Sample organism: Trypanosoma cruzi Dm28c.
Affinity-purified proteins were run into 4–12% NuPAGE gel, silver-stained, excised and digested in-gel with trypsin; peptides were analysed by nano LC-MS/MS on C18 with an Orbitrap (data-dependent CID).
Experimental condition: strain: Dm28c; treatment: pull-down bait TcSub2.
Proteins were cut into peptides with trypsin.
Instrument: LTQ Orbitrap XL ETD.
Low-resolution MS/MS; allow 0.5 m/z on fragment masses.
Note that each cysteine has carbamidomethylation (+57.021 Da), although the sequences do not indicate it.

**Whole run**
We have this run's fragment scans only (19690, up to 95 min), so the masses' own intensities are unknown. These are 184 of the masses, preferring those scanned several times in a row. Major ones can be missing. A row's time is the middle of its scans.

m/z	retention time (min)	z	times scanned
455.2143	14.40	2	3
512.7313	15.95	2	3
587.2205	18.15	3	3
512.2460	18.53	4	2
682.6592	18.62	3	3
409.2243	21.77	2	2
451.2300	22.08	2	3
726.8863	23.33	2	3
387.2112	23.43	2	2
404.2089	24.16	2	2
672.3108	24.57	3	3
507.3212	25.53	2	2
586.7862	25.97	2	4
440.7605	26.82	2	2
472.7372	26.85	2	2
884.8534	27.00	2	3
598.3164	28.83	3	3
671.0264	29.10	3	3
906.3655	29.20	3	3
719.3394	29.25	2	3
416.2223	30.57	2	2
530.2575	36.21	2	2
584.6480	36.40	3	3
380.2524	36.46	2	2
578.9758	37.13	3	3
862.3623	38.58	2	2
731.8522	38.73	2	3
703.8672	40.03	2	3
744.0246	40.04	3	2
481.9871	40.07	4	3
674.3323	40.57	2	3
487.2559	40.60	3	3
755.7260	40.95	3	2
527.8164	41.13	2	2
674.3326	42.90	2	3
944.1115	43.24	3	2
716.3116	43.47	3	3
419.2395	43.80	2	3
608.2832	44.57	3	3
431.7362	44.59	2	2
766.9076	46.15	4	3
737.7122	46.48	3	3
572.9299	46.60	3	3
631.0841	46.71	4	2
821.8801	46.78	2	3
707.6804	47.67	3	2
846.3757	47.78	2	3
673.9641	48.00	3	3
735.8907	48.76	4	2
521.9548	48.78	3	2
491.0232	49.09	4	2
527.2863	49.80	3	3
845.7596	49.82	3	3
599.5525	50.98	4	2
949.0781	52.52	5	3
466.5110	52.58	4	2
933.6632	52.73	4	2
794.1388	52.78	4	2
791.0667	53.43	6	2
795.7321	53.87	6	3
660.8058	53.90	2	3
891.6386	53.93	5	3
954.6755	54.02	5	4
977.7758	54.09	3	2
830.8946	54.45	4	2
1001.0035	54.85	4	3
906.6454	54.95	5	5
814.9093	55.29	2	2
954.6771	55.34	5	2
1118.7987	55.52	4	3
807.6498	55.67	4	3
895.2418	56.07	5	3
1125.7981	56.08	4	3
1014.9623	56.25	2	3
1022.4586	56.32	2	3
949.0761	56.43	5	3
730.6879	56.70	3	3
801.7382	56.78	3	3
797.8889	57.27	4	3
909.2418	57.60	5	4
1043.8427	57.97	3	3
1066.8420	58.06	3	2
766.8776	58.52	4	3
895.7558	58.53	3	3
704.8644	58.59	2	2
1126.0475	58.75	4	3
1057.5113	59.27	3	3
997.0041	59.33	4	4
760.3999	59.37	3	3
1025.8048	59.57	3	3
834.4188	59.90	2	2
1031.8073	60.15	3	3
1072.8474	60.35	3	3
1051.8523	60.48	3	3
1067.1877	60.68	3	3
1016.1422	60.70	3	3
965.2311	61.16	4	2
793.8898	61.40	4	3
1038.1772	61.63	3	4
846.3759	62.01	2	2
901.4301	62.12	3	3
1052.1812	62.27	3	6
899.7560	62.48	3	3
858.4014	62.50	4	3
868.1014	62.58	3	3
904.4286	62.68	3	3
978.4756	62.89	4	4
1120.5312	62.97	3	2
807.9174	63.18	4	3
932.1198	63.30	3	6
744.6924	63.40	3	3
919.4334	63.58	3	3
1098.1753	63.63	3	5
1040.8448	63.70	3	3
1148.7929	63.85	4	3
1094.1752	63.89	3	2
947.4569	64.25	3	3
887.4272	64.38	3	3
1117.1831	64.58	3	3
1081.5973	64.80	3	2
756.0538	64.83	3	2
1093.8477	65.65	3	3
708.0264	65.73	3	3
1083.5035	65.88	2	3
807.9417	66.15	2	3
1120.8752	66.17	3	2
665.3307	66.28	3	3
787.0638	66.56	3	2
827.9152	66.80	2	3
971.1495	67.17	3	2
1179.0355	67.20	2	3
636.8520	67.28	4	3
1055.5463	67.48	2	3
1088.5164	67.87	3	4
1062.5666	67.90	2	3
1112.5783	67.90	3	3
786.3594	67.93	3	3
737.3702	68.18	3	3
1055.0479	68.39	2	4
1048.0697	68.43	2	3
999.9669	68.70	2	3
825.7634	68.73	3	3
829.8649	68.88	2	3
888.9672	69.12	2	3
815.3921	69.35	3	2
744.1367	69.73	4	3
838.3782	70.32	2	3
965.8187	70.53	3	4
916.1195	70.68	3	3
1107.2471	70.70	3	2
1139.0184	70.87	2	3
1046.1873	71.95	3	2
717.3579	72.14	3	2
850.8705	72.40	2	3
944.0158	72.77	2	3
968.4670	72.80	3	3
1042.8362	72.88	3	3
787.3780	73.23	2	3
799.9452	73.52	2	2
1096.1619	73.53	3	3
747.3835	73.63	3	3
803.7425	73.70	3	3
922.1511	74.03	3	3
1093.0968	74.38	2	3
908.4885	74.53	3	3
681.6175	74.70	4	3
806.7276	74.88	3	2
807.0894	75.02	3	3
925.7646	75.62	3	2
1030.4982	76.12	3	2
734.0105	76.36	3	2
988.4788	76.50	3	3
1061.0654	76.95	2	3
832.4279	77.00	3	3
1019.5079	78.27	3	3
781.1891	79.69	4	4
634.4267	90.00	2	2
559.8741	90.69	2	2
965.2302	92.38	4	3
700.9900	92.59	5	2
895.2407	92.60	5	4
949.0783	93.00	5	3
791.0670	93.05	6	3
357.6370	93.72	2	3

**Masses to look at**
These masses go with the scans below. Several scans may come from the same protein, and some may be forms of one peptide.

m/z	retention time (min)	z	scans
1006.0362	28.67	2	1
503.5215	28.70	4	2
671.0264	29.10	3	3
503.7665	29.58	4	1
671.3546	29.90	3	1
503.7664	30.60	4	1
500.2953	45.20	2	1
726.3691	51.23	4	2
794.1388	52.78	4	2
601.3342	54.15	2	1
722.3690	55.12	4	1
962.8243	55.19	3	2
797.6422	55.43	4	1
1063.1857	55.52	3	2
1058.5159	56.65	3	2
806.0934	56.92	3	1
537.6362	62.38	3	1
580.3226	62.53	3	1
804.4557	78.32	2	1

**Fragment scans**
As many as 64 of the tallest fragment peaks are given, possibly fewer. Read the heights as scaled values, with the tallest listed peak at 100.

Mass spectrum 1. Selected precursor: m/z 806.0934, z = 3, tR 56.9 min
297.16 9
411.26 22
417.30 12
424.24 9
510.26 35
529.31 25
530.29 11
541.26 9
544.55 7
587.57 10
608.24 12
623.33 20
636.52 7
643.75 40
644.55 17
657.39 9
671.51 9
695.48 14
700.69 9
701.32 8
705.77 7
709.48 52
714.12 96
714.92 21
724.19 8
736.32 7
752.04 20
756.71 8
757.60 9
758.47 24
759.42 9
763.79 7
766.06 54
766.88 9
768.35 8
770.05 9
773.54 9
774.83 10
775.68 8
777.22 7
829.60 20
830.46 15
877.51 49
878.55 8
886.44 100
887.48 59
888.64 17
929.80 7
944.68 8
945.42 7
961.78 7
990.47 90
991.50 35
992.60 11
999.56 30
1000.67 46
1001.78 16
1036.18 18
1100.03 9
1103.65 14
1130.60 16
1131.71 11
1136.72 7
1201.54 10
Peaks accounted for: y4 at 417.30; y5 at 530.29; b5 at 541.26; b10++ at 544.55; b11++ at 608.24; b12++ at 643.75; b13++ at 709.48; y14++ at 714.12; y7 at 758.47; y7 M+1 at 759.42; b14++ at 766.06; y8 at 829.60; b8 at 877.51; y9 at 886.44; b9 at 990.47; b9 M+1 at 991.50; y10 at 999.56; b19++ at 1000.67; b20++ at 1036.18; b21++ at 1100.03; y11 at 1130.60; y11 M+1 at 1131.71; y12 at 1201.54
Putative IDs:
#1 PSEVQHQALPQAMLGADILAQAK (prob. 99%)
Source protein: RNA helicase (TCDM_04204, V5B1V6)

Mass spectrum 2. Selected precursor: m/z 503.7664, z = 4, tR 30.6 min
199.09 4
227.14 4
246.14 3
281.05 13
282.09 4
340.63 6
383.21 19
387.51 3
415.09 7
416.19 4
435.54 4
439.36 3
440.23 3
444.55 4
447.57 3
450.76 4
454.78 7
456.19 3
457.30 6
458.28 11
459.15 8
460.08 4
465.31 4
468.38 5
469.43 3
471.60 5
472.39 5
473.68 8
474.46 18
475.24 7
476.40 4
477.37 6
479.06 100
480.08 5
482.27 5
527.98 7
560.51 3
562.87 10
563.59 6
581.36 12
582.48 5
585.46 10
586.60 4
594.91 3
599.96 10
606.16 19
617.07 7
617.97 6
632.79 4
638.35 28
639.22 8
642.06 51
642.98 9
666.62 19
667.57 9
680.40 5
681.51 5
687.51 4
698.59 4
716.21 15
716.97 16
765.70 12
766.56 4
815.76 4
Peaks accounted for: y2 at 246.14; y3 or b4 at 383.21; y4 at 482.27; y5 at 581.36; y5 M+1 at 582.48; y16+++ at 606.16; y6 at 680.40; b13++ at 716.21; b14++ at 765.70
Putative IDs:
#1 VPEGQKPHCQ[Deamidated]GIVVVHAR (prob. 50%)
#2 VPEGQ[Deamidated]KPHCQGIVVVHAR (prob. 35%)
#3 another sequence or form (prob. 15%)
Source protein: RNA helicase (TCDM_04204, V5B1V6)

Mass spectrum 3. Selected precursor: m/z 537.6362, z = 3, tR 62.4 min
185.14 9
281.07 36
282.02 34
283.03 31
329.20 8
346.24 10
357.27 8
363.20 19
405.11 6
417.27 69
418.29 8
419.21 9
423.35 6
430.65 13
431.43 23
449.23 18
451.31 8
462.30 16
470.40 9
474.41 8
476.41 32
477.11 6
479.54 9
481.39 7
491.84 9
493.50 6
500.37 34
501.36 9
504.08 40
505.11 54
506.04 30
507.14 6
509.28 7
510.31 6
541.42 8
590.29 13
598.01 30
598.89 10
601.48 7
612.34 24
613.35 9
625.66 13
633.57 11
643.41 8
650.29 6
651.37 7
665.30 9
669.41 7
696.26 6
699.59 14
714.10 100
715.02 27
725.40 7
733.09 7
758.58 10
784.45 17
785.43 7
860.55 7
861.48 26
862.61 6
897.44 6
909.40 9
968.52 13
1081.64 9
Against scan 1, the neutral mass is about 805.37 Da lighter. The peaks in common include scan 1's y4, y7 and y14++. Shifted by that mass, divided by the ion's charge: scan 1's b9 to 185.14 (b2 here), b19++ to 598.01 (b12++ here), b20++ to 633.57 (b13++ here).
Peaks accounted for: b2 at 185.14; y3-NH3 at 329.20; y3 at 346.24; y4 at 417.27; y4 M+1 at 418.29; b5 at 481.39; y10++ at 500.37; b11++ at 541.42; b12++ at 598.01; y12++ at 601.48; b6 at 612.34; b6 M+1 at 613.35; b13++ at 633.57; y6 at 643.41; y13++ at 665.30; y14++ at 714.10; b7 at 725.40; b15++ at 733.09; y7 at 758.58; b10 at 968.52; b11 at 1081.64
Putative IDs:
#1 ALPQAMLGADILAQAK (prob. 99%)
Source protein: RNA helicase (TCDM_04204, V5B1V6)

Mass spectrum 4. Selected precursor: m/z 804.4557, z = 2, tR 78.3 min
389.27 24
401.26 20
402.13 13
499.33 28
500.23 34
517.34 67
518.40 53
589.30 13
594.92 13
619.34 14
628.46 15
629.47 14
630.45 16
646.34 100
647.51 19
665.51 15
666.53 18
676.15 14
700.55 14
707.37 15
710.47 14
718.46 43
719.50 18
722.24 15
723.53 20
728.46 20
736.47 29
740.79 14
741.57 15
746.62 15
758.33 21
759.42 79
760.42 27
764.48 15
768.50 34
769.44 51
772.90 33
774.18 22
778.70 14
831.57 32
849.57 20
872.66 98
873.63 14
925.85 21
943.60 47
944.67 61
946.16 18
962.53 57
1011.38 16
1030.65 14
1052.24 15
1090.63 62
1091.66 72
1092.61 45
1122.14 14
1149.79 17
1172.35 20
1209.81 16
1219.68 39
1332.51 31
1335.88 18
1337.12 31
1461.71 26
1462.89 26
Peaks accounted for: y3 at 389.27; b4-H2O at 401.26; y4-H2O at 499.33; y4 at 517.34; y5-H2O at 628.46; y5 at 646.34; y5 M+1 at 647.51; b6 at 665.51; y12++ or b7-H2O at 718.46; b7 at 736.47; y6 at 759.42; y6 M+1 at 760.42; b8 at 849.57; y7 at 872.66; y7 M+1 at 873.63; y8 at 943.60; b9 at 962.53; y9 at 1090.63; b10 at 1091.66; b10 M+1 at 1092.61; b11 at 1219.68; b13 at 1461.71; b13 M+1 at 1462.89
Putative IDs:
#1 TAVFVFALLEQIEK (prob. 99%)
Source protein: RNA helicase (TCDM_04204, V5B1V6)

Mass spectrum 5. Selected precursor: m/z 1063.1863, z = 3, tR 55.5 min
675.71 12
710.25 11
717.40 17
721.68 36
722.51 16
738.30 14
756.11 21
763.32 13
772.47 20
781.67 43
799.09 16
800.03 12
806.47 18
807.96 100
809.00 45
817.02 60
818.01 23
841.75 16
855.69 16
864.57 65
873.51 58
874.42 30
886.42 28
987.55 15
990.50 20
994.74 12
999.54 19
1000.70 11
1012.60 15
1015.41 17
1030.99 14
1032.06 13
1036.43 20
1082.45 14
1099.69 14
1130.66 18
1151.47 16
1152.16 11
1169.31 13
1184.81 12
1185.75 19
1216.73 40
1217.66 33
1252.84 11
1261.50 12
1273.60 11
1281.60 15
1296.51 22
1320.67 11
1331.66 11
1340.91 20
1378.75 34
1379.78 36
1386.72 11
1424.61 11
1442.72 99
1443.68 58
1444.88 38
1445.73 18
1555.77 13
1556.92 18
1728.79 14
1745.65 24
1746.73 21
Peaks accounted for: b12++ at 717.40; y14++ at 721.68; b6-H2O at 738.30; b6 at 756.11; b14-H2O++ at 807.96; b14++ at 817.02; b15-H2O++ at 864.57; b15++ at 873.51; y9 at 886.42; y10 at 999.54; y10 M+1 at 1000.70; b18-H2O++ at 1012.60; b20++ or b10-NH3 at 1151.47; y23++ at 1216.73; b11 at 1296.51; b24-H2O++ at 1320.67; y14 at 1442.72; y14 M+1 at 1443.68; y15 at 1555.77; b15 at 1745.65; b15 M+1 at 1746.73
Putative IDs:
#1 [Acetyl]-ENGFEHPSEVQHQALPQAM[Oxidation]LGADILAQAK (prob. 35%)
#2 another sequence or form (prob. 65%)
Source protein: RNA helicase (TCDM_04204, V5B1V6), if the peptide is right

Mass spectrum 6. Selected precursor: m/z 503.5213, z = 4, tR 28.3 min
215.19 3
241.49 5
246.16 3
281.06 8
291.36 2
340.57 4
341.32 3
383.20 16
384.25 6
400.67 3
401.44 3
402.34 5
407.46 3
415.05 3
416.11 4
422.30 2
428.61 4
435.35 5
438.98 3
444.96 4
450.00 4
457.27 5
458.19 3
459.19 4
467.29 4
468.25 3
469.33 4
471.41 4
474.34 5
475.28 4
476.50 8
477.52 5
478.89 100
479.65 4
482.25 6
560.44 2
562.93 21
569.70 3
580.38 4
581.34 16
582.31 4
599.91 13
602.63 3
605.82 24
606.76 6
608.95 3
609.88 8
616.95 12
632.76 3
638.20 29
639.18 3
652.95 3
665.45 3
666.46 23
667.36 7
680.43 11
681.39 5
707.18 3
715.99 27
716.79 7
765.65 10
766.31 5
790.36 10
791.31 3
Peaks accounted for: y2 at 246.16; y3 or b4 at 383.20; y4 at 482.25; y15+++ at 562.93; y5 at 581.34; y5 M+1 at 582.31; y16+++ at 605.82; b11++ at 609.88; y11++ or y17+++ at 638.20; b12++ at 666.46; y6 at 680.43; y6 M+1 at 681.39; b13++ at 715.99; b14++ at 765.65
Putative IDs:
#1 VPEGQKPHCQGIVVVHAR (prob. 99%)
Source protein: RNA helicase (TCDM_04204, V5B1V6)

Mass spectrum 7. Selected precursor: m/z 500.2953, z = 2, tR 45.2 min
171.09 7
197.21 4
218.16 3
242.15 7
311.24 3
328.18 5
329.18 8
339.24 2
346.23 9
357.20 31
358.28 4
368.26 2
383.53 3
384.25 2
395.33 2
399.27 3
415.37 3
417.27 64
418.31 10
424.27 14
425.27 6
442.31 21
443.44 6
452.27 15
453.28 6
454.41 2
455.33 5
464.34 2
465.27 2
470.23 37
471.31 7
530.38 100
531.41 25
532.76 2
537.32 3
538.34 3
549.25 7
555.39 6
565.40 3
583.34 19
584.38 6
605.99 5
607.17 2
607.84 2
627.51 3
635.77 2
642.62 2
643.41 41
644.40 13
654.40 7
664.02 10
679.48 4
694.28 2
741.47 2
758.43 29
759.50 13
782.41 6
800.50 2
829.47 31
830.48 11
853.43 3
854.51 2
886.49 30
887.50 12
Compared with scan 3, the neutral mass is about 611.31 Da lighter. Shared peaks include scan 3's y3, y4, y6 and y7. Moved by the same mass: scan 3's b10 to 357.20 (b4 here), b11 to 470.23 (b5 here).
Peaks accounted for: b2 at 171.09; y2 at 218.16; b3 at 242.15; y3-H2O at 328.18; b4-H2O at 339.24; y3 at 346.23; b4 at 357.20; b4 M+1 at 358.28; y4-H2O at 399.27; y4 at 417.27; y4 M+1 at 418.31; a5 at 442.31; b5-H2O at 452.27; b5-H2O M+1 at 453.28; b5 at 470.23; b5 M+1 at 471.31; y5 at 530.38; y5 M+1 at 531.41; a6 at 555.39; b6-H2O at 565.40; b6 at 583.34; b6 M+1 at 584.38; y6 at 643.41; y6 M+1 at 644.40; b7 at 654.40; y7-NH3 at 741.47; y7 at 758.43; y7 M+1 at 759.50; b8 at 782.41; y8 at 829.47; y8 M+1 at 830.48; b9 at 853.43; y9 at 886.49; y9 M+1 at 887.50
Putative IDs:
#1 LGADILAQAK (prob. 99%)
Source protein: RNA helicase (TCDM_04204, V5B1V6)

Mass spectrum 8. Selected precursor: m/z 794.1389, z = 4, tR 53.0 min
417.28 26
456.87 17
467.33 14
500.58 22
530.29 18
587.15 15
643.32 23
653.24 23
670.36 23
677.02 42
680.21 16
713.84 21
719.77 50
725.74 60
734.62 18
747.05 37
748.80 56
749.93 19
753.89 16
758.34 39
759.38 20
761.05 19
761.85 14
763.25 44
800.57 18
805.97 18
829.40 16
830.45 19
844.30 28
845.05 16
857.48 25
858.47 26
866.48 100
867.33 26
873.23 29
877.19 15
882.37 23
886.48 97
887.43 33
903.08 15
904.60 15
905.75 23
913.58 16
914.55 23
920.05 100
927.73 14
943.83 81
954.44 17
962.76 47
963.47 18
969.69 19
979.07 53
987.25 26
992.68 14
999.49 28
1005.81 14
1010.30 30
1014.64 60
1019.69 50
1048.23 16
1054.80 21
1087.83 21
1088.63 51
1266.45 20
Peaks accounted for: y4 at 417.28; y5 at 530.29; y6 at 643.32; b18+++ at 677.02; b19+++ at 725.74; y7 at 758.34; y7 M+1 at 759.38; y8 at 829.40; b15-H2O++ at 857.48; b15++ at 866.48; y9 at 886.48; y9 M+1 at 887.43; b25+++ at 920.05; b26+++ at 943.83; b17++ at 979.07; y10 at 999.49; b18++ at 1014.64; b19++ at 1087.83; b23++ at 1266.45
Putative IDs:
#1 ENGFEHPS[Formyl]EVQHQALPQAM[Oxidation]LGADILAQAK (prob. 35%)
#2 [Formyl]-ENGFEHPSEVQHQALPQAM[Oxidation]LGADILAQAK (prob. 30%)
#3 another sequence or form (prob. 35%)
Source protein: RNA helicase (TCDM_04204, V5B1V6), if the peptide is right

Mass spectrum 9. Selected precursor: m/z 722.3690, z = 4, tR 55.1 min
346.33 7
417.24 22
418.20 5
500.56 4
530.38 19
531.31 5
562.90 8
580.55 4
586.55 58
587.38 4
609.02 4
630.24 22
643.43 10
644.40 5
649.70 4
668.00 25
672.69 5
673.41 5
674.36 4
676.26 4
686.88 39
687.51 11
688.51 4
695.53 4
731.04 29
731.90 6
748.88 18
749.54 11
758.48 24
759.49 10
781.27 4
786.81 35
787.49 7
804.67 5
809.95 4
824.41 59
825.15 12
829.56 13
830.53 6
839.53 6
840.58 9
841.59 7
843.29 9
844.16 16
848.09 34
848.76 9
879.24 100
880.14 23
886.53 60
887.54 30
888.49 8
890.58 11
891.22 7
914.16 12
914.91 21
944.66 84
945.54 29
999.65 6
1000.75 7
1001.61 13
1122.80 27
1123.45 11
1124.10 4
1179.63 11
Against scan 1, this peptide measures about 470.19 Da heavier. Shared peaks include scan 1's y4, y5, y7, y8, y9 and y10. Moved by the same mass, divided by the ion's charge: scan 1's b12++ to 879.24 (b16++ here), b13++ to 944.66 (b17++ here).
Peaks accounted for: y3 at 346.33; y4 at 417.24; y4 M+1 at 418.20; y5 at 530.38; y5 M+1 at 531.31; b15+++ at 562.90; b16+++ at 586.55; y6 at 643.43; b18+++ at 668.00; b19+++ at 686.88; b13++ at 731.04; b21+++ at 748.88; y7 at 758.48; y7 M+1 at 759.49; b22+++ at 786.81; b23+++ at 824.41; y8 at 829.56; y8 M+1 at 830.53; b24+++ at 848.09; b16++ at 879.24; y9 at 886.53; y9 M+1 at 887.54; b25+++ at 890.58; b26+++ at 914.16; b17++ at 944.66; y10 at 999.65; b21++ at 1122.80
Putative IDs:
#1 GFEHPSEVQHQALPQAMLGADILAQAK (prob. 99%)
Source protein: RNA helicase (TCDM_04204, V5B1V6)

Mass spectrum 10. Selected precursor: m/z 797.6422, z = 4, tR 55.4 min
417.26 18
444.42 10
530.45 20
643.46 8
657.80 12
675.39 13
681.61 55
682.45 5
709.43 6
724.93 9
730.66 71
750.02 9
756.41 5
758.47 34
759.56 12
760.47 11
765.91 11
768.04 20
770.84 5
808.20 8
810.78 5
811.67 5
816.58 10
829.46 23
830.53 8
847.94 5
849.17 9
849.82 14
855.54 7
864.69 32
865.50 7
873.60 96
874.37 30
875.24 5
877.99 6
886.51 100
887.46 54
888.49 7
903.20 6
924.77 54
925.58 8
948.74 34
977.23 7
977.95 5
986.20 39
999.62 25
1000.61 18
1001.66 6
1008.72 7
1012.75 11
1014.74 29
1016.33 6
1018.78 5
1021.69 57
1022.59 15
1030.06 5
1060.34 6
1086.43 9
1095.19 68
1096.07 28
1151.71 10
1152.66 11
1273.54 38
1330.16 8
Relative to scan 9, the neutral mass is about 301.09 Da heavier. Recurring here: that scan's y4, y5, y6, y7, y8, y9 and y10. Shifted by that mass, divided by the ion's charge: that scan's b17++ to 1095.19 (b19++ here), b18+++ to 768.04 (b20+++ here), b21++ to 1273.54 (b23++ here), b21+++ to 849.17 (b23+++ here), b23+++ to 924.77 (b25+++ here).
Peaks accounted for: y4 at 417.26; y5 at 530.45; y6 at 643.46; b17+++ at 657.80; b18+++ at 681.61; b19+++ at 730.66; b6 at 756.41; y7 at 758.47; y7 M+1 at 759.56; b20+++ at 768.04; y8 at 829.46; y8 M+1 at 830.53; b23+++ at 849.17; b15++ at 873.60; y17++ at 877.99; y9 at 886.51; y9 M+1 at 887.46; b25+++ at 924.77; b17++ at 986.20; y10 at 999.62; y10 M+1 at 1000.61; b28+++ at 1014.74; b18++ at 1021.69; y20++ at 1060.34; b19++ at 1095.19; b20++ at 1151.71; b23++ at 1273.54
Putative IDs:
#1 [Acetyl]-ENGFEHPSEVQHQALPQAM[Oxidation]LGADILAQAK (prob. 60%)
#2 another sequence or form (prob. 40%)
Source protein: RNA helicase (TCDM_04204, V5B1V6), if the peptide is right

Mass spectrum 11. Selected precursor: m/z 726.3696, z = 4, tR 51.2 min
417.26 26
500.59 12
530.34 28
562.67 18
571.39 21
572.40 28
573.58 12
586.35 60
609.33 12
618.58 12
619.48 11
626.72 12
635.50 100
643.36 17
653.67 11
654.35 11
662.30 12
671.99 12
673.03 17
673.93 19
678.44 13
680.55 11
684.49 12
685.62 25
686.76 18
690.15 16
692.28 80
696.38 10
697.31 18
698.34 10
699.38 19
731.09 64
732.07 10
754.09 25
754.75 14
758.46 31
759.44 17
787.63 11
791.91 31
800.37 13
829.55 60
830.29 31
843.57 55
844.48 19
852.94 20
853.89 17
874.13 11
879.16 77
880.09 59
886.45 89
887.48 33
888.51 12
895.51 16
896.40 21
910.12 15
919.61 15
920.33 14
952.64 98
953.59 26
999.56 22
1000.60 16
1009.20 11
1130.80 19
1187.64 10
Against scan 9, this peptide measures about 16.00 Da heavier. Recurring here: that scan's b16+++, y4, y5, y6, y7, y8, y9 and y10. Shifted by that mass, divided by the ion's charge: that scan's b17++ to 952.64, b19+++ to 692.28, b21++ to 1130.80, b22+++ to 791.91.
Peaks accounted for: y4 at 417.26; y5 at 530.34; b16+++ at 586.35; y12++ at 609.33; b17+++ at 635.50; y6 at 643.36; b19+++ at 692.28; b13++ at 731.09; y7 at 758.46; y7 M+1 at 759.44; b22+++ at 791.91; y8 at 829.55; b15++ at 843.57; b16++ at 879.16; y9 at 886.45; y9 M+1 at 887.48; b17++ at 952.64; y10 at 999.56; y10 M+1 at 1000.60; b18++ at 1009.20; b21++ at 1130.80
Putative IDs:
#1 GFEHPSEVQHQALPQAM[Oxidation]LGADILAQAK (prob. 99%)
Source protein: RNA helicase (TCDM_04204, V5B1V6)

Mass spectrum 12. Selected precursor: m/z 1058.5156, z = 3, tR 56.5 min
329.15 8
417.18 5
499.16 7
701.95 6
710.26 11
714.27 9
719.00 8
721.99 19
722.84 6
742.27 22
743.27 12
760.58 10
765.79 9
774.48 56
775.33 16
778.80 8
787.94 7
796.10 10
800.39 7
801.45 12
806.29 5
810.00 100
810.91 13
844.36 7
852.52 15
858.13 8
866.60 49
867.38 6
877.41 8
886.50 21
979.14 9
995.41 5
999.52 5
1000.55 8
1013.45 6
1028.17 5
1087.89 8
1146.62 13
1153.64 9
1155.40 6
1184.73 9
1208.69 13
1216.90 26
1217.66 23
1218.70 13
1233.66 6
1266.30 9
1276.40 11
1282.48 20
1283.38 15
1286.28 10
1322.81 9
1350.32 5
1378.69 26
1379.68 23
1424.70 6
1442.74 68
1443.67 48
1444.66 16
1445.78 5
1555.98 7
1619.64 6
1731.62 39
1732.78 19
Against scan 11, this peptide measures about 271.08 Da heavier. Recurring here: that scan's y4, y9 and y10. Moved by the same mass, divided by the ion's charge: scan 11's b13++ to 866.60 (b15++ here), b15++ to 979.14 (b17++ here), b17++ to 1087.89 (b19++ here), b21++ to 1266.30 (b23++ here).
Peaks accounted for: b3 at 329.15; y4 at 417.18; b12++ at 710.26; a6 at 714.27; y14++ at 721.99; b6 at 742.27; b6 M+1 at 743.27; b13++ at 774.48; b14++ at 810.00; b23+++ at 844.36; b15++ at 866.60; y9 at 886.50; b17++ at 979.14; y10 at 999.52; b19++ at 1087.89; y11 at 1146.62; b22++ at 1208.69; y23++ at 1216.90; y12 at 1217.66; y12 M+1 at 1218.70; b23++ at 1266.30; y24-H2O++ at 1276.40; b11 at 1282.48; b11 M+1 at 1283.38; b24++ at 1322.81; y14-H2O at 1424.70; y14 at 1442.74; y14 M+1 at 1443.67; y15 at 1555.98; b15 at 1731.62; b15 M+1 at 1732.78
Putative IDs:
#1 [Formyl]-ENGFEHPSEVQHQALPQAM[Oxidation]LGADILAQAK (prob. 75%)
#2 another sequence or form (prob. 25%)
Source protein: RNA helicase (TCDM_04204, V5B1V6), if the peptide is right

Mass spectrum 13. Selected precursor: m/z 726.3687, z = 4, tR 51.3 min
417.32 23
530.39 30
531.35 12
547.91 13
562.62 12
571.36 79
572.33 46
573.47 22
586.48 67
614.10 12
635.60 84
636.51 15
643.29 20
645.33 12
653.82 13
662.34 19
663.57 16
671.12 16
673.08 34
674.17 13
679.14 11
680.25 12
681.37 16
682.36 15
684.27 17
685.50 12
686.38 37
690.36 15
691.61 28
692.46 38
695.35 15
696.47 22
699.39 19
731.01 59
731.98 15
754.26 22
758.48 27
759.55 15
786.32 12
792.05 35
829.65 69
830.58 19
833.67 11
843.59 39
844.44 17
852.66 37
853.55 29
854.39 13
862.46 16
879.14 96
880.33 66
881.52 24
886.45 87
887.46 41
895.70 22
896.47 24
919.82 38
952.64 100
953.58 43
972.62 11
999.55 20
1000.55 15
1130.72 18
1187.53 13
The same precursor as scan 11 and at about the same time. Recurring here: that scan's b22+++, y4, y5, y6, y7, y8, y9 and y10.
Peaks accounted for: y4 at 417.32; y5 at 530.39; y5 M+1 at 531.35; b16+++ at 586.48; b17+++ at 635.60; y6 at 643.29; b18+++ or y13++ at 673.08; b13++ at 731.01; y7 at 758.48; y7 M+1 at 759.55; b22+++ at 792.05; y8 at 829.65; y8 M+1 at 830.58; b15++ at 843.59; b16++ at 879.14; y9 at 886.45; y9 M+1 at 887.46; b26+++ at 919.82; b17++ at 952.64; y10 at 999.55; y10 M+1 at 1000.55; b21++ at 1130.72
Putative IDs:
#1 GFEHPSEVQHQALPQAM[Oxidation]LGADILAQAK (prob. 99%)
Source protein: RNA helicase (TCDM_04204, V5B1V6)

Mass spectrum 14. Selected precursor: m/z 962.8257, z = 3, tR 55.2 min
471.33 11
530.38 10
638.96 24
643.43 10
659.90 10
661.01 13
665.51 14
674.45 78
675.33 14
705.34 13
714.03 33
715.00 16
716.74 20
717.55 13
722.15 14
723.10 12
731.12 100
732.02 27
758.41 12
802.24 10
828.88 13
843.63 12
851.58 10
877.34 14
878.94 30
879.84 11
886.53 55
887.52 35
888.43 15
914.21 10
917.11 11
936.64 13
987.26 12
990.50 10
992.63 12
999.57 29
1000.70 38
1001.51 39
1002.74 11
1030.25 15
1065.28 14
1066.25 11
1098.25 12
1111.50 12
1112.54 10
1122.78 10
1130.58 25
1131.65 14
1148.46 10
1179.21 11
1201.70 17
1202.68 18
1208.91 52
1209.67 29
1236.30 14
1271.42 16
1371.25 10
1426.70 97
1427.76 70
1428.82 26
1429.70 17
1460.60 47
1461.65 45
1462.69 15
Same neutral mass as scan 9, in a different charge state and at about the same time. Recurring here: scan 9's b13++, b16++, b21++, y5, y6, y7, y9 and y10.
Peaks accounted for: b4 at 471.33; y5 at 530.38; b11++ at 638.96; y6 at 643.43; y13++ at 665.51; b12++ at 674.45; y14++ at 714.03; b13++ at 731.12; y7 at 758.41; b15++ at 843.63; b16++ at 878.94; y9 at 886.53; y9 M+1 at 887.52; y10 at 999.57; b18++ at 1000.70; b20++ at 1065.28; b21++ at 1122.78; y11 at 1130.58; y11 M+1 at 1131.65; b10 at 1148.46; b22++ at 1179.21; y12 at 1201.70; y23++ at 1208.91; b24++ at 1271.42; y14 at 1426.70; y14 M+1 at 1427.76; b13 at 1460.60; b13 M+1 at 1461.65
Putative IDs:
#1 GFEHPSEVQHQALPQAMLGADILAQAK (prob. 99%)
Source protein: RNA helicase (TCDM_04204, V5B1V6)

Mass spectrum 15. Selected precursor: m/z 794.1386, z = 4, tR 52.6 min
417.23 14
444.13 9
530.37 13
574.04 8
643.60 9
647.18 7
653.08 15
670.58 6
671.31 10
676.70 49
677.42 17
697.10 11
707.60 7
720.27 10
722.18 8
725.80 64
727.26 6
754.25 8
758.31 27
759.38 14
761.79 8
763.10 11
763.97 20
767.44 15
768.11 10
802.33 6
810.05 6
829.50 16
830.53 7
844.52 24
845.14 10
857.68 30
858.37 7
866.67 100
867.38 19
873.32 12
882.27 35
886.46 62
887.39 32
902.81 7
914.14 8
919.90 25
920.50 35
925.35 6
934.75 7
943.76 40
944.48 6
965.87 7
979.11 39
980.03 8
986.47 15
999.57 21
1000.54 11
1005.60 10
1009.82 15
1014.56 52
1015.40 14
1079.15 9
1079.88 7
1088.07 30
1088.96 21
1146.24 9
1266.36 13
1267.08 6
Peaks accounted for: none
Putative IDs: no peptide assigned

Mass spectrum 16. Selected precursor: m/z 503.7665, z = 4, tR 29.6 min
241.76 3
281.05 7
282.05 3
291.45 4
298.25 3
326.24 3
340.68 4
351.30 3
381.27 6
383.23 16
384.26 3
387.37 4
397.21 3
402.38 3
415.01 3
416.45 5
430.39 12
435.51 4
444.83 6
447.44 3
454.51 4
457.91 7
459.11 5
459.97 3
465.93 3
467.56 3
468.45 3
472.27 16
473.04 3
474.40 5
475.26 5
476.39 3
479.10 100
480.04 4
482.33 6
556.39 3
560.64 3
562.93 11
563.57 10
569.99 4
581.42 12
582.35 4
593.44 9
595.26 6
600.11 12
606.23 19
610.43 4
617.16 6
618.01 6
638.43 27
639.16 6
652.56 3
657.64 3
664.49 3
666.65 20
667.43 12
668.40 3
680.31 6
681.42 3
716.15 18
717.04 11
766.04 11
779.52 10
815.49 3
Compared with scan 6, the neutral mass is about 0.98 Da heavier. Recurring here: that scan's b14++, y4, y5 and y16+++.
Peaks accounted for: a3 at 298.25; b3 at 326.24; y3 or b4 at 383.23; y4 at 482.33; y5 at 581.42; y5 M+1 at 582.35; y16+++ at 606.23; y11++ or y17+++ at 638.43; b14++ at 766.04
Putative IDs:
#1 VPEGQ[Deamidated]KPHCQGIVVVHAR (prob. 60%)
#2 VPEGQKPHCQ[Deamidated]GIVVVHAR (prob. 25%)
Source protein: RNA helicase (TCDM_04204, V5B1V6)

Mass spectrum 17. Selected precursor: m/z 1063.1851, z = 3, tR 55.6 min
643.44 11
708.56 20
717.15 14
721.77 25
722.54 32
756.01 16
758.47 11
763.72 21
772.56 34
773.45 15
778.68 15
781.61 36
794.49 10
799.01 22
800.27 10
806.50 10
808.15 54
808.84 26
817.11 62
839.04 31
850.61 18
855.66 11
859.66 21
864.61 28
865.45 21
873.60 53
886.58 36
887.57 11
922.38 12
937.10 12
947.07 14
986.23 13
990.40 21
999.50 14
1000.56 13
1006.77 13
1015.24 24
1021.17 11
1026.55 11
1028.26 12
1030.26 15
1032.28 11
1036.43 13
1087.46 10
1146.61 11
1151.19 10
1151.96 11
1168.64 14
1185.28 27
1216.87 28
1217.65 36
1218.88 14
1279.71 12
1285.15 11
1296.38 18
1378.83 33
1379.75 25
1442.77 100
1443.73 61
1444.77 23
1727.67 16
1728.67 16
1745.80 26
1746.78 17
Against scan 11, the neutral mass is about 285.08 Da heavier. The peaks in common include that scan's y6, y7, y9 and y10. Moved by the same mass, divided by the ion's charge: that scan's b13++ to 873.60 (b15++ here), b15++ to 986.23 (b17++ here), b18++ to 1151.96 (b20++ here).
Peaks accounted for: y6 at 643.44; y14++ at 721.77; y7 at 758.47; y15++ at 778.68; b13++ at 781.61; b14-H2O++ at 808.15; b14++ at 817.11; b15-H2O++ at 864.61; b15++ at 873.60; y9 at 886.58; y9 M+1 at 887.57; b8-H2O or b16++ at 922.38; b17++ at 986.23; y10 at 999.50; y11 at 1146.61; b20++ at 1151.96; y23++ at 1216.87; y12 at 1217.65; y24++ at 1285.15; b11 at 1296.38; y14 at 1442.77; y14 M+1 at 1443.73; b15 at 1745.80; b15 M+1 at 1746.78
Putative IDs:
#1 [Acetyl]-ENGFEHPSEVQHQALPQAM[Oxidation]LGADILAQAK (prob. 60%)
#2 another sequence or form (prob. 40%)
Source protein: RNA helicase (TCDM_04204, V5B1V6), if the peptide is right

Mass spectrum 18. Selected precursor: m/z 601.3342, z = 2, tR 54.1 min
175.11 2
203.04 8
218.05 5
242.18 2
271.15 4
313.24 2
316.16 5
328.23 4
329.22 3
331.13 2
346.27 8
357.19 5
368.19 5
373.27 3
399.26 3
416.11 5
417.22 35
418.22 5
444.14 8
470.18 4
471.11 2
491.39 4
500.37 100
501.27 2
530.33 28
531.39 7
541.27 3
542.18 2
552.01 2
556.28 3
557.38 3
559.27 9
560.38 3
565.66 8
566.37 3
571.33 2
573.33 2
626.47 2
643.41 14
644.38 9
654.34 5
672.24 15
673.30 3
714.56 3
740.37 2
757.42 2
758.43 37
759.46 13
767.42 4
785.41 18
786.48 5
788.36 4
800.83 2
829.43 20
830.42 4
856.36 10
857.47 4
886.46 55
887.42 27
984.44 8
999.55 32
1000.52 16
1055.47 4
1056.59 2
Against scan 7, this peptide measures about 202.08 Da heavier. Shared peaks include scan 7's y2, y3, y4, y5, y6, y7, y8 and y9. Shifted by that mass: that scan's b2 to 373.27 (b4 here), b3 to 444.14 (b5 here), b4 to 559.27 (b6 here), b5 to 672.24 (b7 here), b6 to 785.41 (b8 here).
Peaks accounted for: a2 at 175.11; b2 at 203.04; y2 at 218.05; b3 at 316.16; y3-H2O at 328.23; y3 at 346.27; b4 at 373.27; y4-H2O at 399.26; y4 at 417.22; y4 M+1 at 418.22; b5 at 444.14; y10++ at 500.37; y5 at 530.33; y5 M+1 at 531.39; b6-H2O at 541.27; b6 at 559.27; b6 M+1 at 560.38; y6 at 643.41; b7-H2O at 654.34; b7 at 672.24; b7 M+1 at 673.30; y7-H2O at 740.37; a8 at 757.42; y7 at 758.43; y7 M+1 at 759.46; b8-H2O at 767.42; b8 at 785.41; b8 M+1 at 786.48; y8 at 829.43; y8 M+1 at 830.42; b9 at 856.36; b9 M+1 at 857.47; y9 at 886.46; y9 M+1 at 887.42; b10 at 984.44; y10 at 999.55; y10 M+1 at 1000.52; b11 at 1055.47; b11 M+1 at 1056.59
Putative IDs:
#1 AMLGADILAQAK (prob. 99%)
Source protein: RNA helicase (TCDM_04204, V5B1V6)

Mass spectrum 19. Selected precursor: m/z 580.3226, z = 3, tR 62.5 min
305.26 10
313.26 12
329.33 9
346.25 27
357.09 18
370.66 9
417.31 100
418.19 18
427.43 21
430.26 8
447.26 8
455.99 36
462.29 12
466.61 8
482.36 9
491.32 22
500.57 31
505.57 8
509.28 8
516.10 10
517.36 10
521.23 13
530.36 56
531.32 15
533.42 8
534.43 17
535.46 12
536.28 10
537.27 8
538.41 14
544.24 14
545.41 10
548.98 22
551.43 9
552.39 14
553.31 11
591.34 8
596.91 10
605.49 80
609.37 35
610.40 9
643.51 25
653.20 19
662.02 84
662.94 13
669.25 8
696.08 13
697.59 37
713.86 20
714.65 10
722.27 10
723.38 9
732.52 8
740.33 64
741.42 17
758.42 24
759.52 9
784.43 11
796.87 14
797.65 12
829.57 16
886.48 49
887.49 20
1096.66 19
Compared with scan 3, the neutral mass is about 128.06 Da heavier. The peaks in common include scan 3's y3, y4, y6, y7, y10++ and y14++. Shifted by that mass, divided by the ion's charge: scan 3's b2 to 313.26 (b3 here), b5 to 609.37 (b6 here), b6 to 740.33 (b7 here), b10 to 1096.66 (b11 here), b11++ to 605.49 (b12++ here).
Peaks accounted for: b3 at 313.26; y3 at 346.25; y4 at 417.31; y4 M+1 at 418.19; b8++ at 427.43; b9++ at 455.99; b10++ or y10-H2O++ at 491.32; y10++ at 500.57; y5 at 530.36; y5 M+1 at 531.32; b5 at 538.41; b11++ at 548.98; b6-H2O at 591.34; b12++ at 605.49; b6 at 609.37; b6 M+1 at 610.40; y6 at 643.51; b13++ at 662.02; b14++ at 697.59; y14++ at 713.86; b7 at 740.33; b7 M+1 at 741.42; y7 at 758.42; y7 M+1 at 759.52; y8 at 829.57; y9 at 886.48; y9 M+1 at 887.49; b11 at 1096.66
Putative IDs:
#1 QALPQAMLGADILAQAK (prob. 99%)
Source protein: RNA helicase (TCDM_04204, V5B1V6)

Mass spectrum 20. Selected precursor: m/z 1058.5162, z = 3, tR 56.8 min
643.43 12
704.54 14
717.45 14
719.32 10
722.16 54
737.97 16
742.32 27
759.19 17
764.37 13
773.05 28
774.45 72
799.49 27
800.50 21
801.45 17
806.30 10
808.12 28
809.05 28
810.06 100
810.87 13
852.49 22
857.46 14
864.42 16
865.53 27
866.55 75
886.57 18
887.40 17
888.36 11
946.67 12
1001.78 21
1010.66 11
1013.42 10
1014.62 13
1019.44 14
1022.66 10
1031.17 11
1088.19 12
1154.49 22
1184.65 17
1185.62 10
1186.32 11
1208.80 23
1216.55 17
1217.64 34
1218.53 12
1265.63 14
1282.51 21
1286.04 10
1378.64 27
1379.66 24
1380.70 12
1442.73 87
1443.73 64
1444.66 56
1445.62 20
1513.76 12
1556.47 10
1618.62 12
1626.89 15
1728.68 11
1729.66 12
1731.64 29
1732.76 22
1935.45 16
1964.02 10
Peaks accounted for: y6 at 643.43; y14++ at 722.16; b6 at 742.32; b13++ at 774.45; b22+++ at 806.30; b14++ at 810.06; b15-H2O++ or y24+++ at 857.46; b15++ at 866.55; y9 at 886.57; y18++ at 946.67; y19++ at 1010.66; b18++ at 1014.62; b19++ at 1088.19; b10 at 1154.49; b22++ at 1208.80; y23++ at 1216.55; y12 at 1217.64; y12 M+1 at 1218.53; b11 at 1282.51; y14 at 1442.73; y14 M+1 at 1443.73; b14 at 1618.62; y16 at 1626.89; b15 at 1731.64; b15 M+1 at 1732.76
Putative IDs:
#1 [Formyl]-ENGFEHPSEVQHQALPQAM[Oxidation]LGADILAQAK (prob. 30%)
#2 another sequence or form (prob. 70%)
Source protein: RNA helicase (TCDM_04204, V5B1V6), if the peptide is right

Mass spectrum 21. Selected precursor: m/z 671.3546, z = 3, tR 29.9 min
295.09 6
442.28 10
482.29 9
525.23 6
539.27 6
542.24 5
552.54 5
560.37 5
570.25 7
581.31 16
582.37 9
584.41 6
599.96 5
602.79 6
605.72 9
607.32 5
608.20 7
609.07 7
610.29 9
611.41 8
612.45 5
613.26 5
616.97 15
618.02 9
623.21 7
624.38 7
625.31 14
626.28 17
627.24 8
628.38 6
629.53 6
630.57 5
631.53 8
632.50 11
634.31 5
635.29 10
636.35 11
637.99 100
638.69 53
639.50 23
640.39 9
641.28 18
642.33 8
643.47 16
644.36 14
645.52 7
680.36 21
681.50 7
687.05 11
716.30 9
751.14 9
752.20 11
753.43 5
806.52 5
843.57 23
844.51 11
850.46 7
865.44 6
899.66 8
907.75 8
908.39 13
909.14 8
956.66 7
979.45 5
Relative to scan 6, this peptide measures about 0.99 Da heavier. The peaks in common include scan 6's b11++, b13++, y4, y5 and y6.
Peaks accounted for: y4 at 482.29; y10++ at 570.25; y5 at 581.31; b11++ at 610.29; y11++ or y17+++ at 638.69; y6 at 680.36; y6 M+1 at 681.50; b13++ at 716.30; y8 at 850.46; y16++ at 908.39; y9 at 979.45
Putative IDs:
#1 VPEGQKPHCQ[Deamidated]GIVVVHAR (prob. 80%)
#2 VPEGQ[Deamidated]KPHCQGIVVVHAR (prob. 15%)
Source protein: RNA helicase (TCDM_04204, V5B1V6)

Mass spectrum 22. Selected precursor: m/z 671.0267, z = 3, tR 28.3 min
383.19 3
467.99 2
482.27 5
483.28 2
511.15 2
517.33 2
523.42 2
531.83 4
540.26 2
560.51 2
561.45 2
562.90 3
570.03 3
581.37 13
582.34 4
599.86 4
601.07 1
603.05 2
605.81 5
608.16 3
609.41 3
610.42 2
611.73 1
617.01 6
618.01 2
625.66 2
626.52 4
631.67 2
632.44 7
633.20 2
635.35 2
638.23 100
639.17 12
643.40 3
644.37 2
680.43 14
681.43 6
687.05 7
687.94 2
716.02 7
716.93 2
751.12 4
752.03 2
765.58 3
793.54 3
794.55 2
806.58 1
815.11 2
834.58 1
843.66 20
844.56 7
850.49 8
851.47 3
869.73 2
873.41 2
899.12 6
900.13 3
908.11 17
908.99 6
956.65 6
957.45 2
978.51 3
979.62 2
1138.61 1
Same neutral mass as scan 6, in a different charge state and at about the same time. Shared peaks include scan 6's b13++, b14++, y4, y5 and y6.
Peaks accounted for: y4 at 482.27; y4 M+1 at 483.28; y5 at 581.37; y5 M+1 at 582.34; y11++ or y17+++ at 638.23; y6 at 680.43; y6 M+1 at 681.43; y12++ at 687.05; b13++ at 716.02; b14++ at 765.58; y7 at 793.54; y7 M+1 at 794.55; y15++ at 843.66; y8 at 850.49; y8 M+1 at 851.47; b8 at 873.41; y16++ at 908.11; y17++ at 956.65; y9 at 978.51; y9 M+1 at 979.62; y10 at 1138.61
Putative IDs:
#1 VPEGQKPHCQGIVVVHAR (prob. 99%)
Source protein: RNA helicase (TCDM_04204, V5B1V6)

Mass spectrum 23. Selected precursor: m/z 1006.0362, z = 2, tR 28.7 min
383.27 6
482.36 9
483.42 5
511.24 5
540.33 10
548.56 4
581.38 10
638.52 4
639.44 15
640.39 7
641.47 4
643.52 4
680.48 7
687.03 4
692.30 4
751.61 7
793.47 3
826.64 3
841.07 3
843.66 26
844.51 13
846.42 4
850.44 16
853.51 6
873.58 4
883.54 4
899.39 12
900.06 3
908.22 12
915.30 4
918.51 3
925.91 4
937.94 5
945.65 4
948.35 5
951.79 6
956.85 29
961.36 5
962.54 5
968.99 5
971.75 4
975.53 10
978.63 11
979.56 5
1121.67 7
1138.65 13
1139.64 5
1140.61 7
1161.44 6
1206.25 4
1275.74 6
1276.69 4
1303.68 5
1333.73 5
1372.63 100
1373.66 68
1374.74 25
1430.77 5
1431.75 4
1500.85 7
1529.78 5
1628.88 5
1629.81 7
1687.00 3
The same neutral mass as scan 22, at another charge and at about the same time. Shared peaks include that scan's y7, y8, y9, y10, y12++, y15++, y16++ and y17++.
Peaks accounted for: y4 at 482.36; b5 at 511.24; y5 at 581.38; y11++ at 638.52; b6 at 639.44; b6 M+1 at 640.39; y6 at 680.48; y12++ at 687.03; y7 at 793.47; y15++ at 843.66; y8 at 850.44; b8 at 873.58; y16++ at 908.22; y17++ at 956.85; y9 at 978.63; y9 M+1 at 979.56; y10-NH3 at 1121.67; y10 at 1138.65; y10 M+1 at 1139.64; b10 at 1161.44; y11 at 1275.74; y11 M+1 at 1276.69; a12 at 1303.68; y12 at 1372.63; y12 M+1 at 1373.66; b13 at 1430.77; b13 M+1 at 1431.75; y13 at 1500.85; b14 at 1529.78
Putative IDs:
#1 VPEGQKPHCQGIVVVHAR (prob. 99%)
Source protein: RNA helicase (TCDM_04204, V5B1V6)

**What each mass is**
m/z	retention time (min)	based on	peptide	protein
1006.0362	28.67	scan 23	VPEGQKPHCQGIVVVHAR	RNA helicase (V5B1V6)
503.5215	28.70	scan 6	VPEGQKPHCQGIVVVHAR	RNA helicase (V5B1V6)
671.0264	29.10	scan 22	VPEGQKPHCQGIVVVHAR	RNA helicase (V5B1V6)
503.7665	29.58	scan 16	VPEGQ[Deamidated]KPHCQGIVVVHAR (site uncertain)	RNA helicase (V5B1V6)
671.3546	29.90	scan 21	VPEGQKPHCQ[Deamidated]GIVVVHAR (site uncertain)	RNA helicase (V5B1V6)
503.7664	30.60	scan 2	VPEGQKPHCQ[Deamidated]GIVVVHAR (site uncertain)	RNA helicase (V5B1V6)
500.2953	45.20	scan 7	LGADILAQAK	RNA helicase (V5B1V6)
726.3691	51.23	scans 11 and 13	GFEHPSEVQHQALPQAM[Oxidation]LGADILAQAK	RNA helicase (V5B1V6)
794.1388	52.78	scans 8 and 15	ENGFEHPS[Formyl]EVQHQALPQAM[Oxidation]LGADILAQAK (only a guess)	RNA helicase (V5B1V6), if the peptide is right
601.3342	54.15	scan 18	AMLGADILAQAK	RNA helicase (V5B1V6)
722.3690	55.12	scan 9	GFEHPSEVQHQALPQAMLGADILAQAK	RNA helicase (V5B1V6)
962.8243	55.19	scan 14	GFEHPSEVQHQALPQAMLGADILAQAK	RNA helicase (V5B1V6)
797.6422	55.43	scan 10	[Acetyl]-ENGFEHPSEVQHQALPQAM[Oxidation]LGADILAQAK (uncertain)	RNA helicase (V5B1V6), if the peptide is right
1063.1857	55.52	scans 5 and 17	[Acetyl]-ENGFEHPSEVQHQALPQAM[Oxidation]LGADILAQAK (uncertain)	RNA helicase (V5B1V6), if the peptide is right
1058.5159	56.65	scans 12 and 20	[Formyl]-ENGFEHPSEVQHQALPQAM[Oxidation]LGADILAQAK (uncertain)	RNA helicase (V5B1V6), if the peptide is right
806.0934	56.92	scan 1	PSEVQHQALPQAMLGADILAQAK	RNA helicase (V5B1V6)
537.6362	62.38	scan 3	ALPQAMLGADILAQAK	RNA helicase (V5B1V6)
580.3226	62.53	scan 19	QALPQAMLGADILAQAK	RNA helicase (V5B1V6)
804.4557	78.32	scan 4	TAVFVFALLEQIEK	RNA helicase (V5B1V6)

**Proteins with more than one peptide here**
- Scans 1, 2, 3, 4, 6, 7, 9, 11, 13, 14, 16, 18, 19, 21, 22 and 23: 8 peptides of RNA helicase (TCDM_04204, V5B1V6). These scans cover residues 56-82 and 88-119 of its 436 residues. Scans 5, 8, 10, 12, 17 and 20 may belong here too.